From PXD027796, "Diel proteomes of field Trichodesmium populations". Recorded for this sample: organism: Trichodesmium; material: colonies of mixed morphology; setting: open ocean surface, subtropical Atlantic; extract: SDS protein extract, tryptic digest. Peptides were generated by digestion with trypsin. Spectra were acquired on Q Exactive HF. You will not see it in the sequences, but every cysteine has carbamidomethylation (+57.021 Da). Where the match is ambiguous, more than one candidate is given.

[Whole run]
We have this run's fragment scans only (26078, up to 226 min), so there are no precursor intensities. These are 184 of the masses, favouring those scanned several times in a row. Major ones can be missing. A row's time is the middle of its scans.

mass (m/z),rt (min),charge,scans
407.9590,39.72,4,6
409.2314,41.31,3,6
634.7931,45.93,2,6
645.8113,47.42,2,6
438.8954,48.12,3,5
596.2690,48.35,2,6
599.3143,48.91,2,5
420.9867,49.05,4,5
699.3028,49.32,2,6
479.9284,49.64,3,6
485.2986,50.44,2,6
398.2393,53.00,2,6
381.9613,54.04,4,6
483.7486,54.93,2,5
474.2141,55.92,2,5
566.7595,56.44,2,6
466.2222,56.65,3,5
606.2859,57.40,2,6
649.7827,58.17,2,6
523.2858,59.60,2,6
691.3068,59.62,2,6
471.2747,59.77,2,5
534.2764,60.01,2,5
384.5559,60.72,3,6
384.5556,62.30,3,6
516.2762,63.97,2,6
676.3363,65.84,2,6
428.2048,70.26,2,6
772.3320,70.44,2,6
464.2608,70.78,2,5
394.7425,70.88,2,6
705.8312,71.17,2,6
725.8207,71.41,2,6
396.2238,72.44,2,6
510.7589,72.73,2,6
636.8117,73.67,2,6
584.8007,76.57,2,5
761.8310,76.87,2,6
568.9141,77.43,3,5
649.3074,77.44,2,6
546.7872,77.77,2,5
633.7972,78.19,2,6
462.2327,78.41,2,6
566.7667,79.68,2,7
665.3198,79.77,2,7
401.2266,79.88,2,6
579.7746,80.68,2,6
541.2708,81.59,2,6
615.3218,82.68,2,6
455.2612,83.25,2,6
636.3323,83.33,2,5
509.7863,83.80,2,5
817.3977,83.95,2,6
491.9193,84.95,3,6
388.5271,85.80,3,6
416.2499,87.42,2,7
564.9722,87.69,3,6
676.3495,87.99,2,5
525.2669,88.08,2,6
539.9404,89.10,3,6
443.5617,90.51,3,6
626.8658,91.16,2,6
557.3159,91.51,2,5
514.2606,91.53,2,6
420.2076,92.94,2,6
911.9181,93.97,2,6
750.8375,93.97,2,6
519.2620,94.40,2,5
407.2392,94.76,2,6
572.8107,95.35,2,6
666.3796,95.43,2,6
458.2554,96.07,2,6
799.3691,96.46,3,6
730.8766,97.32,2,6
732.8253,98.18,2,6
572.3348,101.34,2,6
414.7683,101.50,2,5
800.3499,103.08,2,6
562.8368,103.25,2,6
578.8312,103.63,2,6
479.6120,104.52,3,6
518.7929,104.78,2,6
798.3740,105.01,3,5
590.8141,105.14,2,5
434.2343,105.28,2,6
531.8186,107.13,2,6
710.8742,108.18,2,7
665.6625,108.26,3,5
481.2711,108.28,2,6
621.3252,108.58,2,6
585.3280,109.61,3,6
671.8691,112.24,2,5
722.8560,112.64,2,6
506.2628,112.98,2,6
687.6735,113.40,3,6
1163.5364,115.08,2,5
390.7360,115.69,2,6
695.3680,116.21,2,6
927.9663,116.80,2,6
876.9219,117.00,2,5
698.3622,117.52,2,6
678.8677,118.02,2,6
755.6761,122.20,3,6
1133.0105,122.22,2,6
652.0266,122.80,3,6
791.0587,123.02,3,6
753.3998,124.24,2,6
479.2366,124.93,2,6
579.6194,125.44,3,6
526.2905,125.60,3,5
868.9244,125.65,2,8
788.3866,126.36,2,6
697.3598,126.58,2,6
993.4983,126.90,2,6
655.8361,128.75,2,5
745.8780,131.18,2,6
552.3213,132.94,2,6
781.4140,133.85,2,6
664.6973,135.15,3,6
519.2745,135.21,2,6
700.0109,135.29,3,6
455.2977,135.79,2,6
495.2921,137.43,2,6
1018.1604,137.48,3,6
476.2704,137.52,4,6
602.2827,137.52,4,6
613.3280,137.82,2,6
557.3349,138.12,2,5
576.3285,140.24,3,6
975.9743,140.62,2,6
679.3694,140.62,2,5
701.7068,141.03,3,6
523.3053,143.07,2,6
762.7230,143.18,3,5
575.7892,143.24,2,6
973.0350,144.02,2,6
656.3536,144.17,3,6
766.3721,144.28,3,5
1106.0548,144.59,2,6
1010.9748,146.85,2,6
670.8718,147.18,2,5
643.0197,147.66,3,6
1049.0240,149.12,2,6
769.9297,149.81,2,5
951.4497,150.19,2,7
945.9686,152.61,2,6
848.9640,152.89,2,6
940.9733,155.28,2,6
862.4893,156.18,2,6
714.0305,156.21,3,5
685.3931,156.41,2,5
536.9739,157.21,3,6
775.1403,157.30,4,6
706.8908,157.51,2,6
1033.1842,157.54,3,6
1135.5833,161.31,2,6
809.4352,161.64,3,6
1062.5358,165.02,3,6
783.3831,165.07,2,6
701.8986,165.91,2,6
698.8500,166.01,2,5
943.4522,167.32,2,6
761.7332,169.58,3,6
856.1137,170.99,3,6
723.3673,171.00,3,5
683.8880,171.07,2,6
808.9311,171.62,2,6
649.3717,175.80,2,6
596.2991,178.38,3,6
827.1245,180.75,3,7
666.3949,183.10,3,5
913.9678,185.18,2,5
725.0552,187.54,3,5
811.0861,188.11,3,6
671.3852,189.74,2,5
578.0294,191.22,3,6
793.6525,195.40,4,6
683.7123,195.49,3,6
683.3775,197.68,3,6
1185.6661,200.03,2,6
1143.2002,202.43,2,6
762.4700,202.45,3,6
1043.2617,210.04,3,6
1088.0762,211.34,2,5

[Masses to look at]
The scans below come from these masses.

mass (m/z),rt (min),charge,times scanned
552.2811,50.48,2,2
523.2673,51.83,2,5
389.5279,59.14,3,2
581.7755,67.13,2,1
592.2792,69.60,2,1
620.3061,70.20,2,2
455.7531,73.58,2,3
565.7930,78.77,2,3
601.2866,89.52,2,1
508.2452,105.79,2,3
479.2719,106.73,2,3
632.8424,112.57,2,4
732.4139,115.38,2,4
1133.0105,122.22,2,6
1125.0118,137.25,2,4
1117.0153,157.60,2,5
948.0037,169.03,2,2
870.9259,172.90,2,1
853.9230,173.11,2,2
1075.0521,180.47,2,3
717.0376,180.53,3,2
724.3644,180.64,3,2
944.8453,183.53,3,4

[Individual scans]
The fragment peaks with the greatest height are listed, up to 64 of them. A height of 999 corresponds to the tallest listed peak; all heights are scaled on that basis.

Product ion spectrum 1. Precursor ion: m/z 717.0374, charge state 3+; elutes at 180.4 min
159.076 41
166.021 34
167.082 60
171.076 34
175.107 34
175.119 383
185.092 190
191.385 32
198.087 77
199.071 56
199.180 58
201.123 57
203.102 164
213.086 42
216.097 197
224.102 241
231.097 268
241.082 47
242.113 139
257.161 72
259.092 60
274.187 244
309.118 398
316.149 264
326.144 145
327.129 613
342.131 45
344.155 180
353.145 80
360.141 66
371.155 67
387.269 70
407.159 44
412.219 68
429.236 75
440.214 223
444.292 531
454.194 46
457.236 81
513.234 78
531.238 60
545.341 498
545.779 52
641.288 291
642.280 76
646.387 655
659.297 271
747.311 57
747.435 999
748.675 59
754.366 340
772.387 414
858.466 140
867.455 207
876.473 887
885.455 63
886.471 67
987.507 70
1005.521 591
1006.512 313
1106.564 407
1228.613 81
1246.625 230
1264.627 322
Best hit: QSQLSDLIGTTEETTTGIVR (confidence 0.99)
Fragment ions: 159.076 (internal GT); 175.107 (internal TT-CO); 175.119 (y1); 185.092 (internal TT-H2O); 198.087 (b2-H2O); 199.071 (b2-NH3); 201.123 (internal LS); 203.102 (internal TT); 213.086 (internal TE-H2O); 216.097 (b2); 231.097 (internal TE); 241.082 (internal EE-H2O); 257.161 (y2-NH3); 259.092 (internal EE); 274.187 (y2); 316.149 (internal LSD); 326.144 (b3-H2O); 327.129 (b3-NH3); 342.131 (internal TEE-H2O); 344.155 (b3); 360.141 (internal TEE); 387.269 (y3); 429.236 (internal LSDL); 440.214 (b4-NH3); 444.292 (y4); 457.236 (b4); 545.341 (y5); 641.288 (b6-H2O); 642.280 (b6-NH3); 646.387 (y6); 659.297 (b6); 747.435 (y7); 754.366 (b7-H2O); 772.387 (b7); 858.466 (y8-H2O); 867.455 (b8-H2O); 876.473 (y8); 885.455 (b8); 987.507 (y9-H2O); 1005.521 (y9); 1106.564 (y10); 1246.625 (y12-H2O); 1264.627 (y12)

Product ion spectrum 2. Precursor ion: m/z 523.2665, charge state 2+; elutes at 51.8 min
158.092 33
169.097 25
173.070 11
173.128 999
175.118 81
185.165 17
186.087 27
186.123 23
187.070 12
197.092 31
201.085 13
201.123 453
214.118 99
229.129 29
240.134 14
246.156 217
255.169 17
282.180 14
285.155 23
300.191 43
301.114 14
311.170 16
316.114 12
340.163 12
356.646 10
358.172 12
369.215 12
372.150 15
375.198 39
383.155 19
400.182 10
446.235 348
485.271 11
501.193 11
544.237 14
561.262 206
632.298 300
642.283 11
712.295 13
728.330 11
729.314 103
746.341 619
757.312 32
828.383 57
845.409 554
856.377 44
Best hit: SIVNADAEAR (confidence 0.99)
Fragment ions: 158.092 (y1-NH3); 173.128 (a2); 175.118 (y1); 186.087 (internal NA); 186.123 (internal VN-CO); 187.070 (internal AD); 201.085 (internal AE); 201.123 (b2); 214.118 (internal VN); 229.129 (y2-NH3); 246.156 (y2); 282.180 (b3-H2O); 285.155 (internal VNA); 300.191 (b3); 301.114 (internal NAD); 316.114 (internal DAE); 358.172 (y3-NH3); 372.150 (internal NADA); 375.198 (y3); 400.182 (internal VNAD); 446.235 (y4); 485.271 (b5); 544.237 (y5-NH3); 561.262 (y5); 632.298 (y6); 728.330 (y7-H2O); 729.314 (y7-NH3); 746.341 (y7); 828.383 (y8-NH3); 845.409 (y8)

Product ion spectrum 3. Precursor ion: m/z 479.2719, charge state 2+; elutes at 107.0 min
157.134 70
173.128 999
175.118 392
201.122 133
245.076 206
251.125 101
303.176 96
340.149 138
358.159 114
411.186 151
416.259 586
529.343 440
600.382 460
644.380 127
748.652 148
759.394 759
Best hit: EDLAILQR (confidence 0.95)
Fragment ions: 175.118 (y1); 245.076 (b2); 303.176 (y2); 340.149 (b3-H2O); 358.159 (b3); 411.186 (b4-H2O); 416.259 (y3); 529.343 (y4); 600.382 (y5)

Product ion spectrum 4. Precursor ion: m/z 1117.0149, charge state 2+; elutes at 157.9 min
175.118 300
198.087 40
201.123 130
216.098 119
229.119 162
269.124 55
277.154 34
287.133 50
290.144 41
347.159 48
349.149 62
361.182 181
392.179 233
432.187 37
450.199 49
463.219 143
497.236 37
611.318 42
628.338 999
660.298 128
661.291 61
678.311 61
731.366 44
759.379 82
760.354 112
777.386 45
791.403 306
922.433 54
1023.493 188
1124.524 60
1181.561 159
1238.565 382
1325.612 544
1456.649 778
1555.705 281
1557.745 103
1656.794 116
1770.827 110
Best hit: DLYANTVMSGGTTMYPGIADR (confidence 0.99)
Fragment ions: 175.118 (y1); 198.087 (internal NT-H2O); 201.123 (a2); 216.098 (internal NT); 229.119 (b2); 269.124 (internal ANT-H2O); 277.154 (internal LY); 287.133 (internal ANT); 290.144 (y2); 349.149 (internal YAN); 361.182 (y3); 392.179 (b3); 450.199 (internal YANT); 463.219 (b4); 611.318 (y6-NH3); 628.338 (y6); 660.298 (b6-H2O); 661.291 (b6-NH3); 678.311 (b6); 759.379 (b7-H2O); 760.354 (b7-NH3); 777.386 (b7); 791.403 (y7); 922.433 (y8); 1023.493 (y9); 1124.524 (y10); 1181.561 (y11); 1238.565 (y12); 1325.612 (y13); 1456.649 (y14); 1555.705 (y15); 1656.794 (y16); 1770.827 (y17)

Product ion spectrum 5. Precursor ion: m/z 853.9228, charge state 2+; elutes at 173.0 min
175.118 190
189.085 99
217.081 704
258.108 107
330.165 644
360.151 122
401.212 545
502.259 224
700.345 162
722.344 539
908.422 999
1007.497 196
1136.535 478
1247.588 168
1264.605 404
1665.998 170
Best hit: SEILQEVWGYTPER (confidence 0.99)
Fragment ions: 175.118 (y1); 189.085 (a2); 217.081 (b2); 258.108 (internal QE); 330.165 (b3); 401.212 (y3); 502.259 (y4); 700.345 (b6); 722.344 (y6); 908.422 (y7); 1007.497 (y8); 1136.535 (y9); 1264.605 (y10)

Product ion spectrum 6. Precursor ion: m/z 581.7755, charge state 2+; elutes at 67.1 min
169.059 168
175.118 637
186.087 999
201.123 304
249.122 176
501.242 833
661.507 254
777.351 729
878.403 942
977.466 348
Best hit: GQVTFEPNDR (confidence 0.99)
Fragment ions: 169.059 (b2-NH3); 175.118 (y1); 186.087 (b2); 201.123 (internal VT); 249.122 (internal TF); 501.242 (y4); 777.351 (y6); 878.403 (y7); 977.466 (y8)

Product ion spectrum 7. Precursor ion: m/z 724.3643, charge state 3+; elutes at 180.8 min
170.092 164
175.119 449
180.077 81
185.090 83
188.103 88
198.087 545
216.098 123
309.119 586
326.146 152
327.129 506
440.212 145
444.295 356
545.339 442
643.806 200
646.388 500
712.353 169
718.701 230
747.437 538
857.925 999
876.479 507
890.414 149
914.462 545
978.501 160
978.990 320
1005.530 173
Compared with scan 1, the neutral mass is about 21.98 Da heavier. The peaks in common include scan 1's b2, y1, y4, y5, y6, y7 and y8.
Best hit: QSQLSDLIGTTEETTTGIVR with a sodium ion in place of a proton (+21.982 Da); the site is not settled (confidence 0.90)
Fragment ions: 175.119 (y1); 188.103 (a2); 198.087 (b2-H2O); 216.098 (b2); 326.146 (b3-H2O); 327.129 (b3-NH3); 440.212 (b4-NH3); 444.295 (y4); 545.339 (y5); 643.806 (y12++); 646.388 (y6); 747.437 (y7); 857.925 (y16++); 876.479 (y8); 914.462 (y17++); 978.501 (y18++)

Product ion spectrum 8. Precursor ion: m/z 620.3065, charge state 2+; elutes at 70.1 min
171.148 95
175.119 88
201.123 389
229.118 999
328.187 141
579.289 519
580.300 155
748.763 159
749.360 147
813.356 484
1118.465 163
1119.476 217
Best hit: VEVVSM(+15.99)PGSYR (confidence 0.99)
Fragment ions: 175.119 (y1); 201.123 (a2); 229.118 (b2); 328.187 (b3); 579.289 (y5); 749.360 (y7-CH4SO); 813.356 (y7)

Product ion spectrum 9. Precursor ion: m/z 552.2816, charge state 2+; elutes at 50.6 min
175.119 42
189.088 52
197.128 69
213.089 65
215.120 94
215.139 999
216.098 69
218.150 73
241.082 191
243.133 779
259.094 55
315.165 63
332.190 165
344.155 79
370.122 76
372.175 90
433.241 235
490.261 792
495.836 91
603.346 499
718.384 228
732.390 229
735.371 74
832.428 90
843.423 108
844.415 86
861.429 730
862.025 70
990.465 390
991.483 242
Best hit: unidentified

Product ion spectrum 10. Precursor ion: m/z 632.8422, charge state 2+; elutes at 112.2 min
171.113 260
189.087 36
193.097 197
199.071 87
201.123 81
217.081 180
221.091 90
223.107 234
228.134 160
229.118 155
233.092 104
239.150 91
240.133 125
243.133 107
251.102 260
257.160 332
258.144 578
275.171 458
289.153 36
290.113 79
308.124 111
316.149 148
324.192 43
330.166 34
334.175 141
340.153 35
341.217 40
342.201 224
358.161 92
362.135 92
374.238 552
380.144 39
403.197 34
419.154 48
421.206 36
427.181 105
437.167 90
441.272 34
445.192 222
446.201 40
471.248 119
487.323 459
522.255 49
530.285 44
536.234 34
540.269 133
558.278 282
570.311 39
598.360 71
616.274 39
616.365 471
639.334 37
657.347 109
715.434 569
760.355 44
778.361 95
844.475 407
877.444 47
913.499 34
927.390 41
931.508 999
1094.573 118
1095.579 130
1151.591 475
Best hit: IGYSEVELVQK (confidence 0.99)
Fragment ions: 171.113 (b2); 189.087 (internal SE-CO); 193.097 (internal GY-CO); 199.071 (internal SE-H2O); 201.123 (internal EV-CO); 217.081 (internal SE); 221.091 (internal GY); 223.107 (internal YS-CO); 228.134 (internal VQ); 229.118 (internal EV); 233.092 (internal YS-H2O); 243.133 (internal EL); 251.102 (internal YS); 257.160 (y2-H2O); 258.144 (y2-NH3); 275.171 (y2); 290.113 (internal GYS-H2O); 308.124 (internal GYS); 316.149 (internal SEV); 324.192 (internal VEL-H2O); 334.175 (b3); 341.217 (internal LVQ); 342.201 (internal VEL); 358.161 (internal EVE); 362.135 (internal YSE-H2O); 374.238 (y3); 380.144 (internal YSE); 403.197 (b4-H2O); 421.206 (b4); 437.167 (internal GYSE); 441.272 (internal VELV); 445.192 (internal SEVE); 471.248 (internal EVEL); 487.323 (y4); 598.360 (y5-H2O); 616.365 (y5); 715.434 (y6); 760.355 (b7-H2O); 778.361 (b7); 844.475 (y7); 913.499 (y8-H2O); 931.508 (y8); 1094.573 (y9); 1095.579 (y9 iso1); 1151.591 (y10)

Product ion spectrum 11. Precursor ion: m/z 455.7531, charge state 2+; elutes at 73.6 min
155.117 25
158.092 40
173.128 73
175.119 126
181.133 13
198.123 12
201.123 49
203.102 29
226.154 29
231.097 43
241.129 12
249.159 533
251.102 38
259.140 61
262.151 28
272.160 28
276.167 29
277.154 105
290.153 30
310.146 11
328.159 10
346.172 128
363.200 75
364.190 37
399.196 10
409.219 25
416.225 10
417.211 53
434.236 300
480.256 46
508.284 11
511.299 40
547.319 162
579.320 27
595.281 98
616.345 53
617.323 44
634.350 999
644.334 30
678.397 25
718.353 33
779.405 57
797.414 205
Best hit: LYSIASTR (confidence 0.98)
Fragment ions: 158.092 (y1-NH3); 173.128 (internal SI-CO); 175.119 (y1); 201.123 (internal SI); 249.159 (a2); 251.102 (internal YS); 272.160 (internal SIA); 276.167 (y2); 277.154 (b2); 346.172 (b3-H2O); 363.200 (y3); 364.190 (b3); 416.225 (y4-H2O); 417.211 (y4-NH3); 434.236 (y4); 547.319 (y5); 616.345 (y6-H2O); 617.323 (b6-H2O); 634.350 (y6); 779.405 (y7-H2O); 797.414 (y7)

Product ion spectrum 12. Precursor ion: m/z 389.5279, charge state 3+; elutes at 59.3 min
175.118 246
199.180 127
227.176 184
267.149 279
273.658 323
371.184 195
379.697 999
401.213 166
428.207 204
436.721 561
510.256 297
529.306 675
Best hit: FFNPDNSR(+14.02)R (confidence 0.70) / FFNPD(+14.02)NSRR (confidence 0.20) / something unlisted (confidence 0.10)
Fragment ions for the leading candidate: 175.118 (y1); 267.149 (a2); 273.658 (y4++); 371.184 (y6-NH3++); 379.697 (y6++); 428.207 (y7-NH3++); 436.721 (y7++); 510.256 (y8++)

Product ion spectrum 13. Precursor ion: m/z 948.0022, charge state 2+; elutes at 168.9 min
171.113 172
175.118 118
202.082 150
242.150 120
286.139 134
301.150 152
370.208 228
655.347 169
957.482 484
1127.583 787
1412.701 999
Best hit: AVAAGIGDIGLANSYYLAR (confidence 0.90)
Fragment ions: 171.113 (b2); 175.118 (y1); 202.082 (internal NS); 242.150 (b3); 286.139 (internal IGD); 370.208 (b5); 655.347 (b8); 957.482 (y8); 1127.583 (y10)

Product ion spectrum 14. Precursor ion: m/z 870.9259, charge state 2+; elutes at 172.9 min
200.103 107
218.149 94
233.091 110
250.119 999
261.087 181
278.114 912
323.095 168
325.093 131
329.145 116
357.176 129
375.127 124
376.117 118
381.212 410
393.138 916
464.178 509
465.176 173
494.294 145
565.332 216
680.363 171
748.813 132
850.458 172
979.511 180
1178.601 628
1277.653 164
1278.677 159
Best hit: NYDAVAQEAVDAIYAK (confidence 0.99)
Fragment ions: 200.103 (internal AQ); 218.149 (y2); 250.119 (a2); 261.087 (b2-NH3); 278.114 (b2); 329.145 (internal AQE); 357.176 (internal DAVA); 375.127 (b3-H2O); 376.117 (b3-NH3); 381.212 (y3); 393.138 (b3); 464.178 (b4); 494.294 (y4); 565.332 (y5); 680.363 (y6); 850.458 (y8); 979.511 (y9); 1178.601 (y11); 1277.653 (y12)

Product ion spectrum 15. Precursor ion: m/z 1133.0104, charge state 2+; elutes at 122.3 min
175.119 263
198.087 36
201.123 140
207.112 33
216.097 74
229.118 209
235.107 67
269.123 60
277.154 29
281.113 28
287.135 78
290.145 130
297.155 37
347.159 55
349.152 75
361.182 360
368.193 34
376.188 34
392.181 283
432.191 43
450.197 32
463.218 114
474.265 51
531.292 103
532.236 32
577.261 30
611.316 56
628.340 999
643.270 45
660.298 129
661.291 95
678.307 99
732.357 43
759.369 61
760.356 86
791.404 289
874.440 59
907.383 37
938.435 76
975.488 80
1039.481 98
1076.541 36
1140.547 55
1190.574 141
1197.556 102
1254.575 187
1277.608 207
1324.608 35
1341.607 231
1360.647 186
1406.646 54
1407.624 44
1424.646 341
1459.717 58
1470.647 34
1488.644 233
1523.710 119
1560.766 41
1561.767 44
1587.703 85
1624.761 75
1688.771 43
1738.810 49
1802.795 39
Relative to scan 4, the neutral mass is about 31.99 Da heavier. Recurring here: scan 4's b3, b4, b6, y1, y2, y3, y6 and y7. Shifted by that mass: that scan's y14 to 1488.644, y15 to 1587.703, y16 to 1688.771, y17 to 1802.795.
Best hit: DLYANTVM(+15.99)SGGTTM(+15.99)YPGIADR (confidence 0.99)
Fragment ions: 175.119 (y1); 198.087 (internal NT-H2O); 201.123 (a2); 207.112 (internal YA-CO); 216.097 (internal NT); 229.118 (b2); 235.107 (internal YA); 269.123 (internal ANT-H2O); 277.154 (internal LY); 287.135 (internal ANT); 290.145 (y2); 349.152 (internal YAN); 361.182 (y3); 392.181 (b3); 450.197 (internal YANT); 463.218 (b4); 474.265 (y4); 531.292 (y5); 577.261 (b5); 611.316 (y6-NH3); 628.340 (y6); 660.298 (b6-H2O); 678.307 (b6); 759.369 (b7-H2O); 760.356 (b7-NH3); 791.404 (y7); 874.440 (y8-CH4SO); 907.383 (b8-NH3); 938.435 (y8); 975.488 (y9-CH4SO); 1039.481 (y9); 1076.541 (y10-CH4SO); 1190.574 (y12-CH4SO); 1197.556 (y11); 1254.575 (y12); 1277.608 (y13-CH4SO); 1341.607 (y13); 1424.646 (y14-CH4SO); 1488.644 (y14); 1523.710 (y15-CH4SO); 1587.703 (y15); 1624.761 (y16-CH4SO); 1688.771 (y16); 1738.810 (y17-CH4SO); 1802.795 (y17)

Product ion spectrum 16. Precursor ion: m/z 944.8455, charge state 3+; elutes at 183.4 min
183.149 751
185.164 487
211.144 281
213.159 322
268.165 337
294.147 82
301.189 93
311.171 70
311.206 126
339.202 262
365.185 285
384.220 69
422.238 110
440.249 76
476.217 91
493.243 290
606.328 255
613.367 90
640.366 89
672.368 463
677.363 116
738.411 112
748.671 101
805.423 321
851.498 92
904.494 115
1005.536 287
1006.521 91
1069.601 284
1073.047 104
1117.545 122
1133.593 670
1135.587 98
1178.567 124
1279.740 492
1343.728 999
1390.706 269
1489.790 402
Best hit: VLN(+0.98)GLKETYNSLGVPIGATVQAIQAM(+15.99)K (confidence 0.55) / VLNGLKETYN(+0.98)SLGVPIGATVQAIQAM(+15.99)K (confidence 0.30) / something unlisted (confidence 0.15)
Fragment ions for the leading candidate: 183.149 (internal PI-CO); 185.164 (a2); 211.144 (internal PI); 213.159 (b2); 268.165 (internal PIG); 294.147 (y2); 301.189 (y3-CH4SO); 339.202 (internal PIGA); 365.185 (y3); 440.249 (internal PIGAT); 476.217 (y4-NH3); 493.243 (y4); 606.328 (y5); 613.367 (y6-CH4SO); 672.368 (y13++); 677.363 (y6); 738.411 (b7-NH3); 805.423 (y7); 904.494 (y8); 1005.536 (y9); 1069.601 (y11-CH4SO); 1133.593 (b10); 1279.740 (y13-CH4SO); 1343.728 (y13); 1390.706 (b13); 1489.790 (b14)

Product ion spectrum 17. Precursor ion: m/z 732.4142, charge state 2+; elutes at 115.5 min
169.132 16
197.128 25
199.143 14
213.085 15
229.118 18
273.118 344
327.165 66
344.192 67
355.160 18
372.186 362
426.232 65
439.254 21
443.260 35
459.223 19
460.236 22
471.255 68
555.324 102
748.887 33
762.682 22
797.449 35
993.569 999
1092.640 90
Best hit: none found

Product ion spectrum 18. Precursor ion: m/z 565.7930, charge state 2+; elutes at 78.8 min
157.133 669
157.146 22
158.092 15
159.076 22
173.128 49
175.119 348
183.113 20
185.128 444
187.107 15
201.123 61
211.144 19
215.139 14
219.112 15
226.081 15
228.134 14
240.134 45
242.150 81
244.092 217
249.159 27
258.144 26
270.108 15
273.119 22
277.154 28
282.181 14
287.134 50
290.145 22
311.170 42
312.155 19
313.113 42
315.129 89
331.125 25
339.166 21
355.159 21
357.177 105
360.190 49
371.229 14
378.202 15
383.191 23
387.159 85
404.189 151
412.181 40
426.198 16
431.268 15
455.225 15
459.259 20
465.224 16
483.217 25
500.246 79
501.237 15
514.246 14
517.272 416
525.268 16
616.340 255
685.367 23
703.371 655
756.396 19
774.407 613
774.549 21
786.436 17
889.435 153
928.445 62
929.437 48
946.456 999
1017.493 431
Best hit: LAGDASVLNDR (confidence 0.99)
Fragment ions: 157.133 (a2); 158.092 (y1-NH3); 159.076 (internal AS); 175.119 (y1); 185.128 (b2); 187.107 (internal SV); 228.134 (internal LN); 240.134 (internal ASV-H2O); 242.150 (b3); 244.092 (internal AGD); 258.144 (internal ASV); 273.119 (y2-NH3); 290.145 (y2); 315.129 (internal AGDA); 331.125 (internal GDAS); 339.166 (b4-H2O); 357.177 (b4); 371.229 (internal ASVL); 387.159 (y3-NH3); 404.189 (y3); 500.246 (y4-NH3); 517.272 (y4); 616.340 (y5); 685.367 (y6-H2O); 703.371 (y6); 756.396 (y7-H2O); 774.407 (y7); 889.435 (y8); 928.445 (y9-H2O); 929.437 (y9-NH3); 946.456 (y9); 1017.493 (y10)

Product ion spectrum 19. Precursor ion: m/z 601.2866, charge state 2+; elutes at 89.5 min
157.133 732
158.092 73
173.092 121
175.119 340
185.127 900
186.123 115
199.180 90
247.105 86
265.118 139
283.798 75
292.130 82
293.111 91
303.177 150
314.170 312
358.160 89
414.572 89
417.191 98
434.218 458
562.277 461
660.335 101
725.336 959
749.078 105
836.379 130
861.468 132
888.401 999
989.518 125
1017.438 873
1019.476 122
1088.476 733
Best hit: IAEYYQMGAR (confidence 0.99)
Fragment ions: 157.133 (a2); 158.092 (y1-NH3); 175.119 (y1); 185.127 (b2); 265.118 (internal EY-CO); 292.130 (internal YQ); 293.111 (internal EY); 303.177 (y3); 314.170 (b3); 417.191 (y4-NH3); 434.218 (y4); 562.277 (y5); 725.336 (y6); 888.401 (y7); 1017.438 (y8); 1088.476 (y9)

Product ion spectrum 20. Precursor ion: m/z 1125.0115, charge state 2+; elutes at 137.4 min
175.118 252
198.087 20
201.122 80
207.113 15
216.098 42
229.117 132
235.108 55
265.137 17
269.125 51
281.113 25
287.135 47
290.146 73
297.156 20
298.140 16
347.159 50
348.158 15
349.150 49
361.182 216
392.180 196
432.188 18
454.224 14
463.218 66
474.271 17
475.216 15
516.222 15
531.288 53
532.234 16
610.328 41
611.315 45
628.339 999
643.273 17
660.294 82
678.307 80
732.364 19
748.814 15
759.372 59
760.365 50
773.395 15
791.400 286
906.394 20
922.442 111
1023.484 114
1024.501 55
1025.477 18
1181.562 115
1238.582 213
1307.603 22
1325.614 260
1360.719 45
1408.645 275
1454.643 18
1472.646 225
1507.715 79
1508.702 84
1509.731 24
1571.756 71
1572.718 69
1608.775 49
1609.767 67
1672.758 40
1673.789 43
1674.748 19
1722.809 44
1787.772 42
Compared with scan 15, the neutral mass is about 16.00 Da lighter. Recurring here: that scan's b6, y1, y2, y3, y4, y5, y6 and y7. Moved by the same mass: scan 15's y8 to 922.442, y9 to 1023.484, y11 to 1181.562, y12 to 1238.582, y13 to 1325.614.
Best hit: DLYANTVM(+15.99)SGGTTMYPGIADR (confidence 0.99)
Fragment ions: 175.118 (y1); 198.087 (internal NT-H2O); 201.122 (a2); 207.113 (internal YA-CO); 216.098 (internal NT); 229.117 (b2); 235.108 (internal YA); 269.125 (internal ANT-H2O); 287.135 (internal ANT); 290.146 (y2); 348.158 (internal TVM(+15.99)); 349.150 (internal YAN); 361.182 (y3); 392.180 (b3); 463.218 (b4); 474.271 (y4); 531.288 (y5); 610.328 (y6-H2O); 611.315 (y6-NH3); 628.339 (y6); 660.294 (b6-H2O); 678.307 (b6); 759.372 (b7-H2O); 773.395 (y7-H2O); 791.400 (y7); 906.394 (b8-H2O); 922.442 (y8); 1023.484 (y9); 1181.562 (y11); 1238.582 (y12); 1307.603 (y13-H2O); 1325.614 (y13); 1408.645 (y14-CH4SO); 1454.643 (y14-H2O); 1472.646 (y14); 1507.715 (y15-CH4SO); 1672.758 (y16); 1722.809 (y17-CH4SO)

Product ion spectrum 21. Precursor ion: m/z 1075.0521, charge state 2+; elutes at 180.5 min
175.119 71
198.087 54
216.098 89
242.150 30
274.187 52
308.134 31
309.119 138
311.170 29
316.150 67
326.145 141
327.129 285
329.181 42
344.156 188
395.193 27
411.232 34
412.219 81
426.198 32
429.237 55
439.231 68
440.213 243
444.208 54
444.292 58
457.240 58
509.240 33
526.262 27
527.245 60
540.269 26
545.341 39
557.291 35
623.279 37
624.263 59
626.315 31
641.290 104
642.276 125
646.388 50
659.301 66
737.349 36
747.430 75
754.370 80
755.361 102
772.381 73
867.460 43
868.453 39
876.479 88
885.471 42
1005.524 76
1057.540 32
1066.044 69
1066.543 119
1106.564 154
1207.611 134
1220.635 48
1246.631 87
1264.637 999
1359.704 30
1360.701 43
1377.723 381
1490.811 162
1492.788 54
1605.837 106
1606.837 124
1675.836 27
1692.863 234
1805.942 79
Same neutral mass as scan 1, in a different charge state and at about the same time. Recurring here: that scan's y4, y5, y6, y7, y8, y9, y10 and y12.
Best hit: QSQLSDLIGTTEETTTGIVR (confidence 0.99)
Fragment ions: 175.119 (y1); 198.087 (b2-H2O); 216.098 (b2); 242.150 (internal QL); 274.187 (y2); 311.170 (internal SQL-H2O); 316.150 (internal LSD); 326.145 (b3-H2O); 327.129 (b3-NH3); 329.181 (internal SQL); 344.156 (b3); 429.237 (internal LSDL); 439.231 (b4-H2O); 440.213 (b4-NH3); 444.208 (internal QLSD); 444.292 (y4); 457.240 (b4); 526.262 (b5-H2O); 527.245 (b5-NH3); 545.341 (y5); 641.290 (b6-H2O); 642.276 (b6-NH3); 646.388 (y6); 659.301 (b6); 747.430 (y7); 754.370 (b7-H2O); 755.361 (b7-NH3); 772.381 (b7); 867.460 (b8-H2O); 876.479 (y8); 885.471 (b8); 1005.524 (y9); 1066.044 (precursor-H2O++); 1066.543 (precursor-NH3++); 1106.564 (y10); 1207.611 (y11); 1246.631 (y12-H2O); 1264.637 (y12); 1359.704 (y13-H2O); 1360.701 (y13-NH3); 1377.723 (y13); 1490.811 (y14); 1605.837 (y15); 1606.837 (y15 iso1); 1675.836 (y16-NH3); 1692.863 (y16); 1805.942 (y17)

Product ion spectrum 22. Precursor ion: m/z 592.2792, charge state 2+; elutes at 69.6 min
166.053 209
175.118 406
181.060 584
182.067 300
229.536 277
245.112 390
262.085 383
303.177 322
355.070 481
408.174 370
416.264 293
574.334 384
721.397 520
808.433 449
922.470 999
Best hit: NM(+15.99)NSFSAIQR (confidence 0.99)
Fragment ions: 175.118 (y1); 262.085 (b2); 303.177 (y2); 416.264 (y3); 574.334 (y5); 721.397 (y6); 808.433 (y7); 922.470 (y8)

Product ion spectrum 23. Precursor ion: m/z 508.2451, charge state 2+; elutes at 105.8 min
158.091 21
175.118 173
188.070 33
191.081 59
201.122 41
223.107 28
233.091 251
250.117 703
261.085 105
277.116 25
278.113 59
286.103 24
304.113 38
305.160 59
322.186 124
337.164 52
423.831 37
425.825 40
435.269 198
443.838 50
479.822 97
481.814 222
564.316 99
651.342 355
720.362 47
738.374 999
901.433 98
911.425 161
Best hit: NYSSELFR (confidence 0.99)
Fragment ions: 158.091 (y1-NH3); 175.118 (y1); 250.117 (a2); 261.085 (b2-NH3); 278.113 (b2); 286.103 (internal SSE-H2O); 304.113 (internal SSE); 305.160 (y2-NH3); 322.186 (y2); 435.269 (y3); 564.316 (y4); 651.342 (y5); 720.362 (y6-H2O); 738.374 (y6); 901.433 (y7)

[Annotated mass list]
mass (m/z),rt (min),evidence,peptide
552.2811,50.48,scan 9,not assigned
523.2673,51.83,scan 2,SIVNADAEAR
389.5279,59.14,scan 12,FFNPDNSR(+14.02)R (site uncertain)
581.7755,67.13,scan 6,GQVTFEPNDR
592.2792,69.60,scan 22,NM(+15.99)NSFSAIQR
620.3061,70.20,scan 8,VEVVSM(+15.99)PGSYR
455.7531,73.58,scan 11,LYSIASTR
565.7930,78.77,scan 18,LAGDASVLNDR
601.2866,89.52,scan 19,IAEYYQMGAR
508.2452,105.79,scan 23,NYSSELFR
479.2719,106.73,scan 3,EDLAILQR
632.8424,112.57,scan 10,IGYSEVELVQK
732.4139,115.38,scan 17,not assigned
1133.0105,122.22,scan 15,DLYANTVM(+15.99)SGGTTM(+15.99)YPGIADR
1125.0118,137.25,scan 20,DLYANTVM(+15.99)SGGTTMYPGIADR
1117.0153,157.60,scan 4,DLYANTVMSGGTTMYPGIADR
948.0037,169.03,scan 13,AVAAGIGDIGLANSYYLAR
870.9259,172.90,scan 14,NYDAVAQEAVDAIYAK
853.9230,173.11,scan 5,SEILQEVWGYTPER
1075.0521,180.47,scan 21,QSQLSDLIGTTEETTTGIVR
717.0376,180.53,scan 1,QSQLSDLIGTTEETTTGIVR
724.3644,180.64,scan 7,"QSQLSDLIGTTEETTTGIVR and a sodium ion in place of a proton (+21.982 Da), position not fixed by the fragments"
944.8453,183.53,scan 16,VLN(+0.98)GLKETYNSLGVPIGATVQAIQAM(+15.99)K (site uncertain)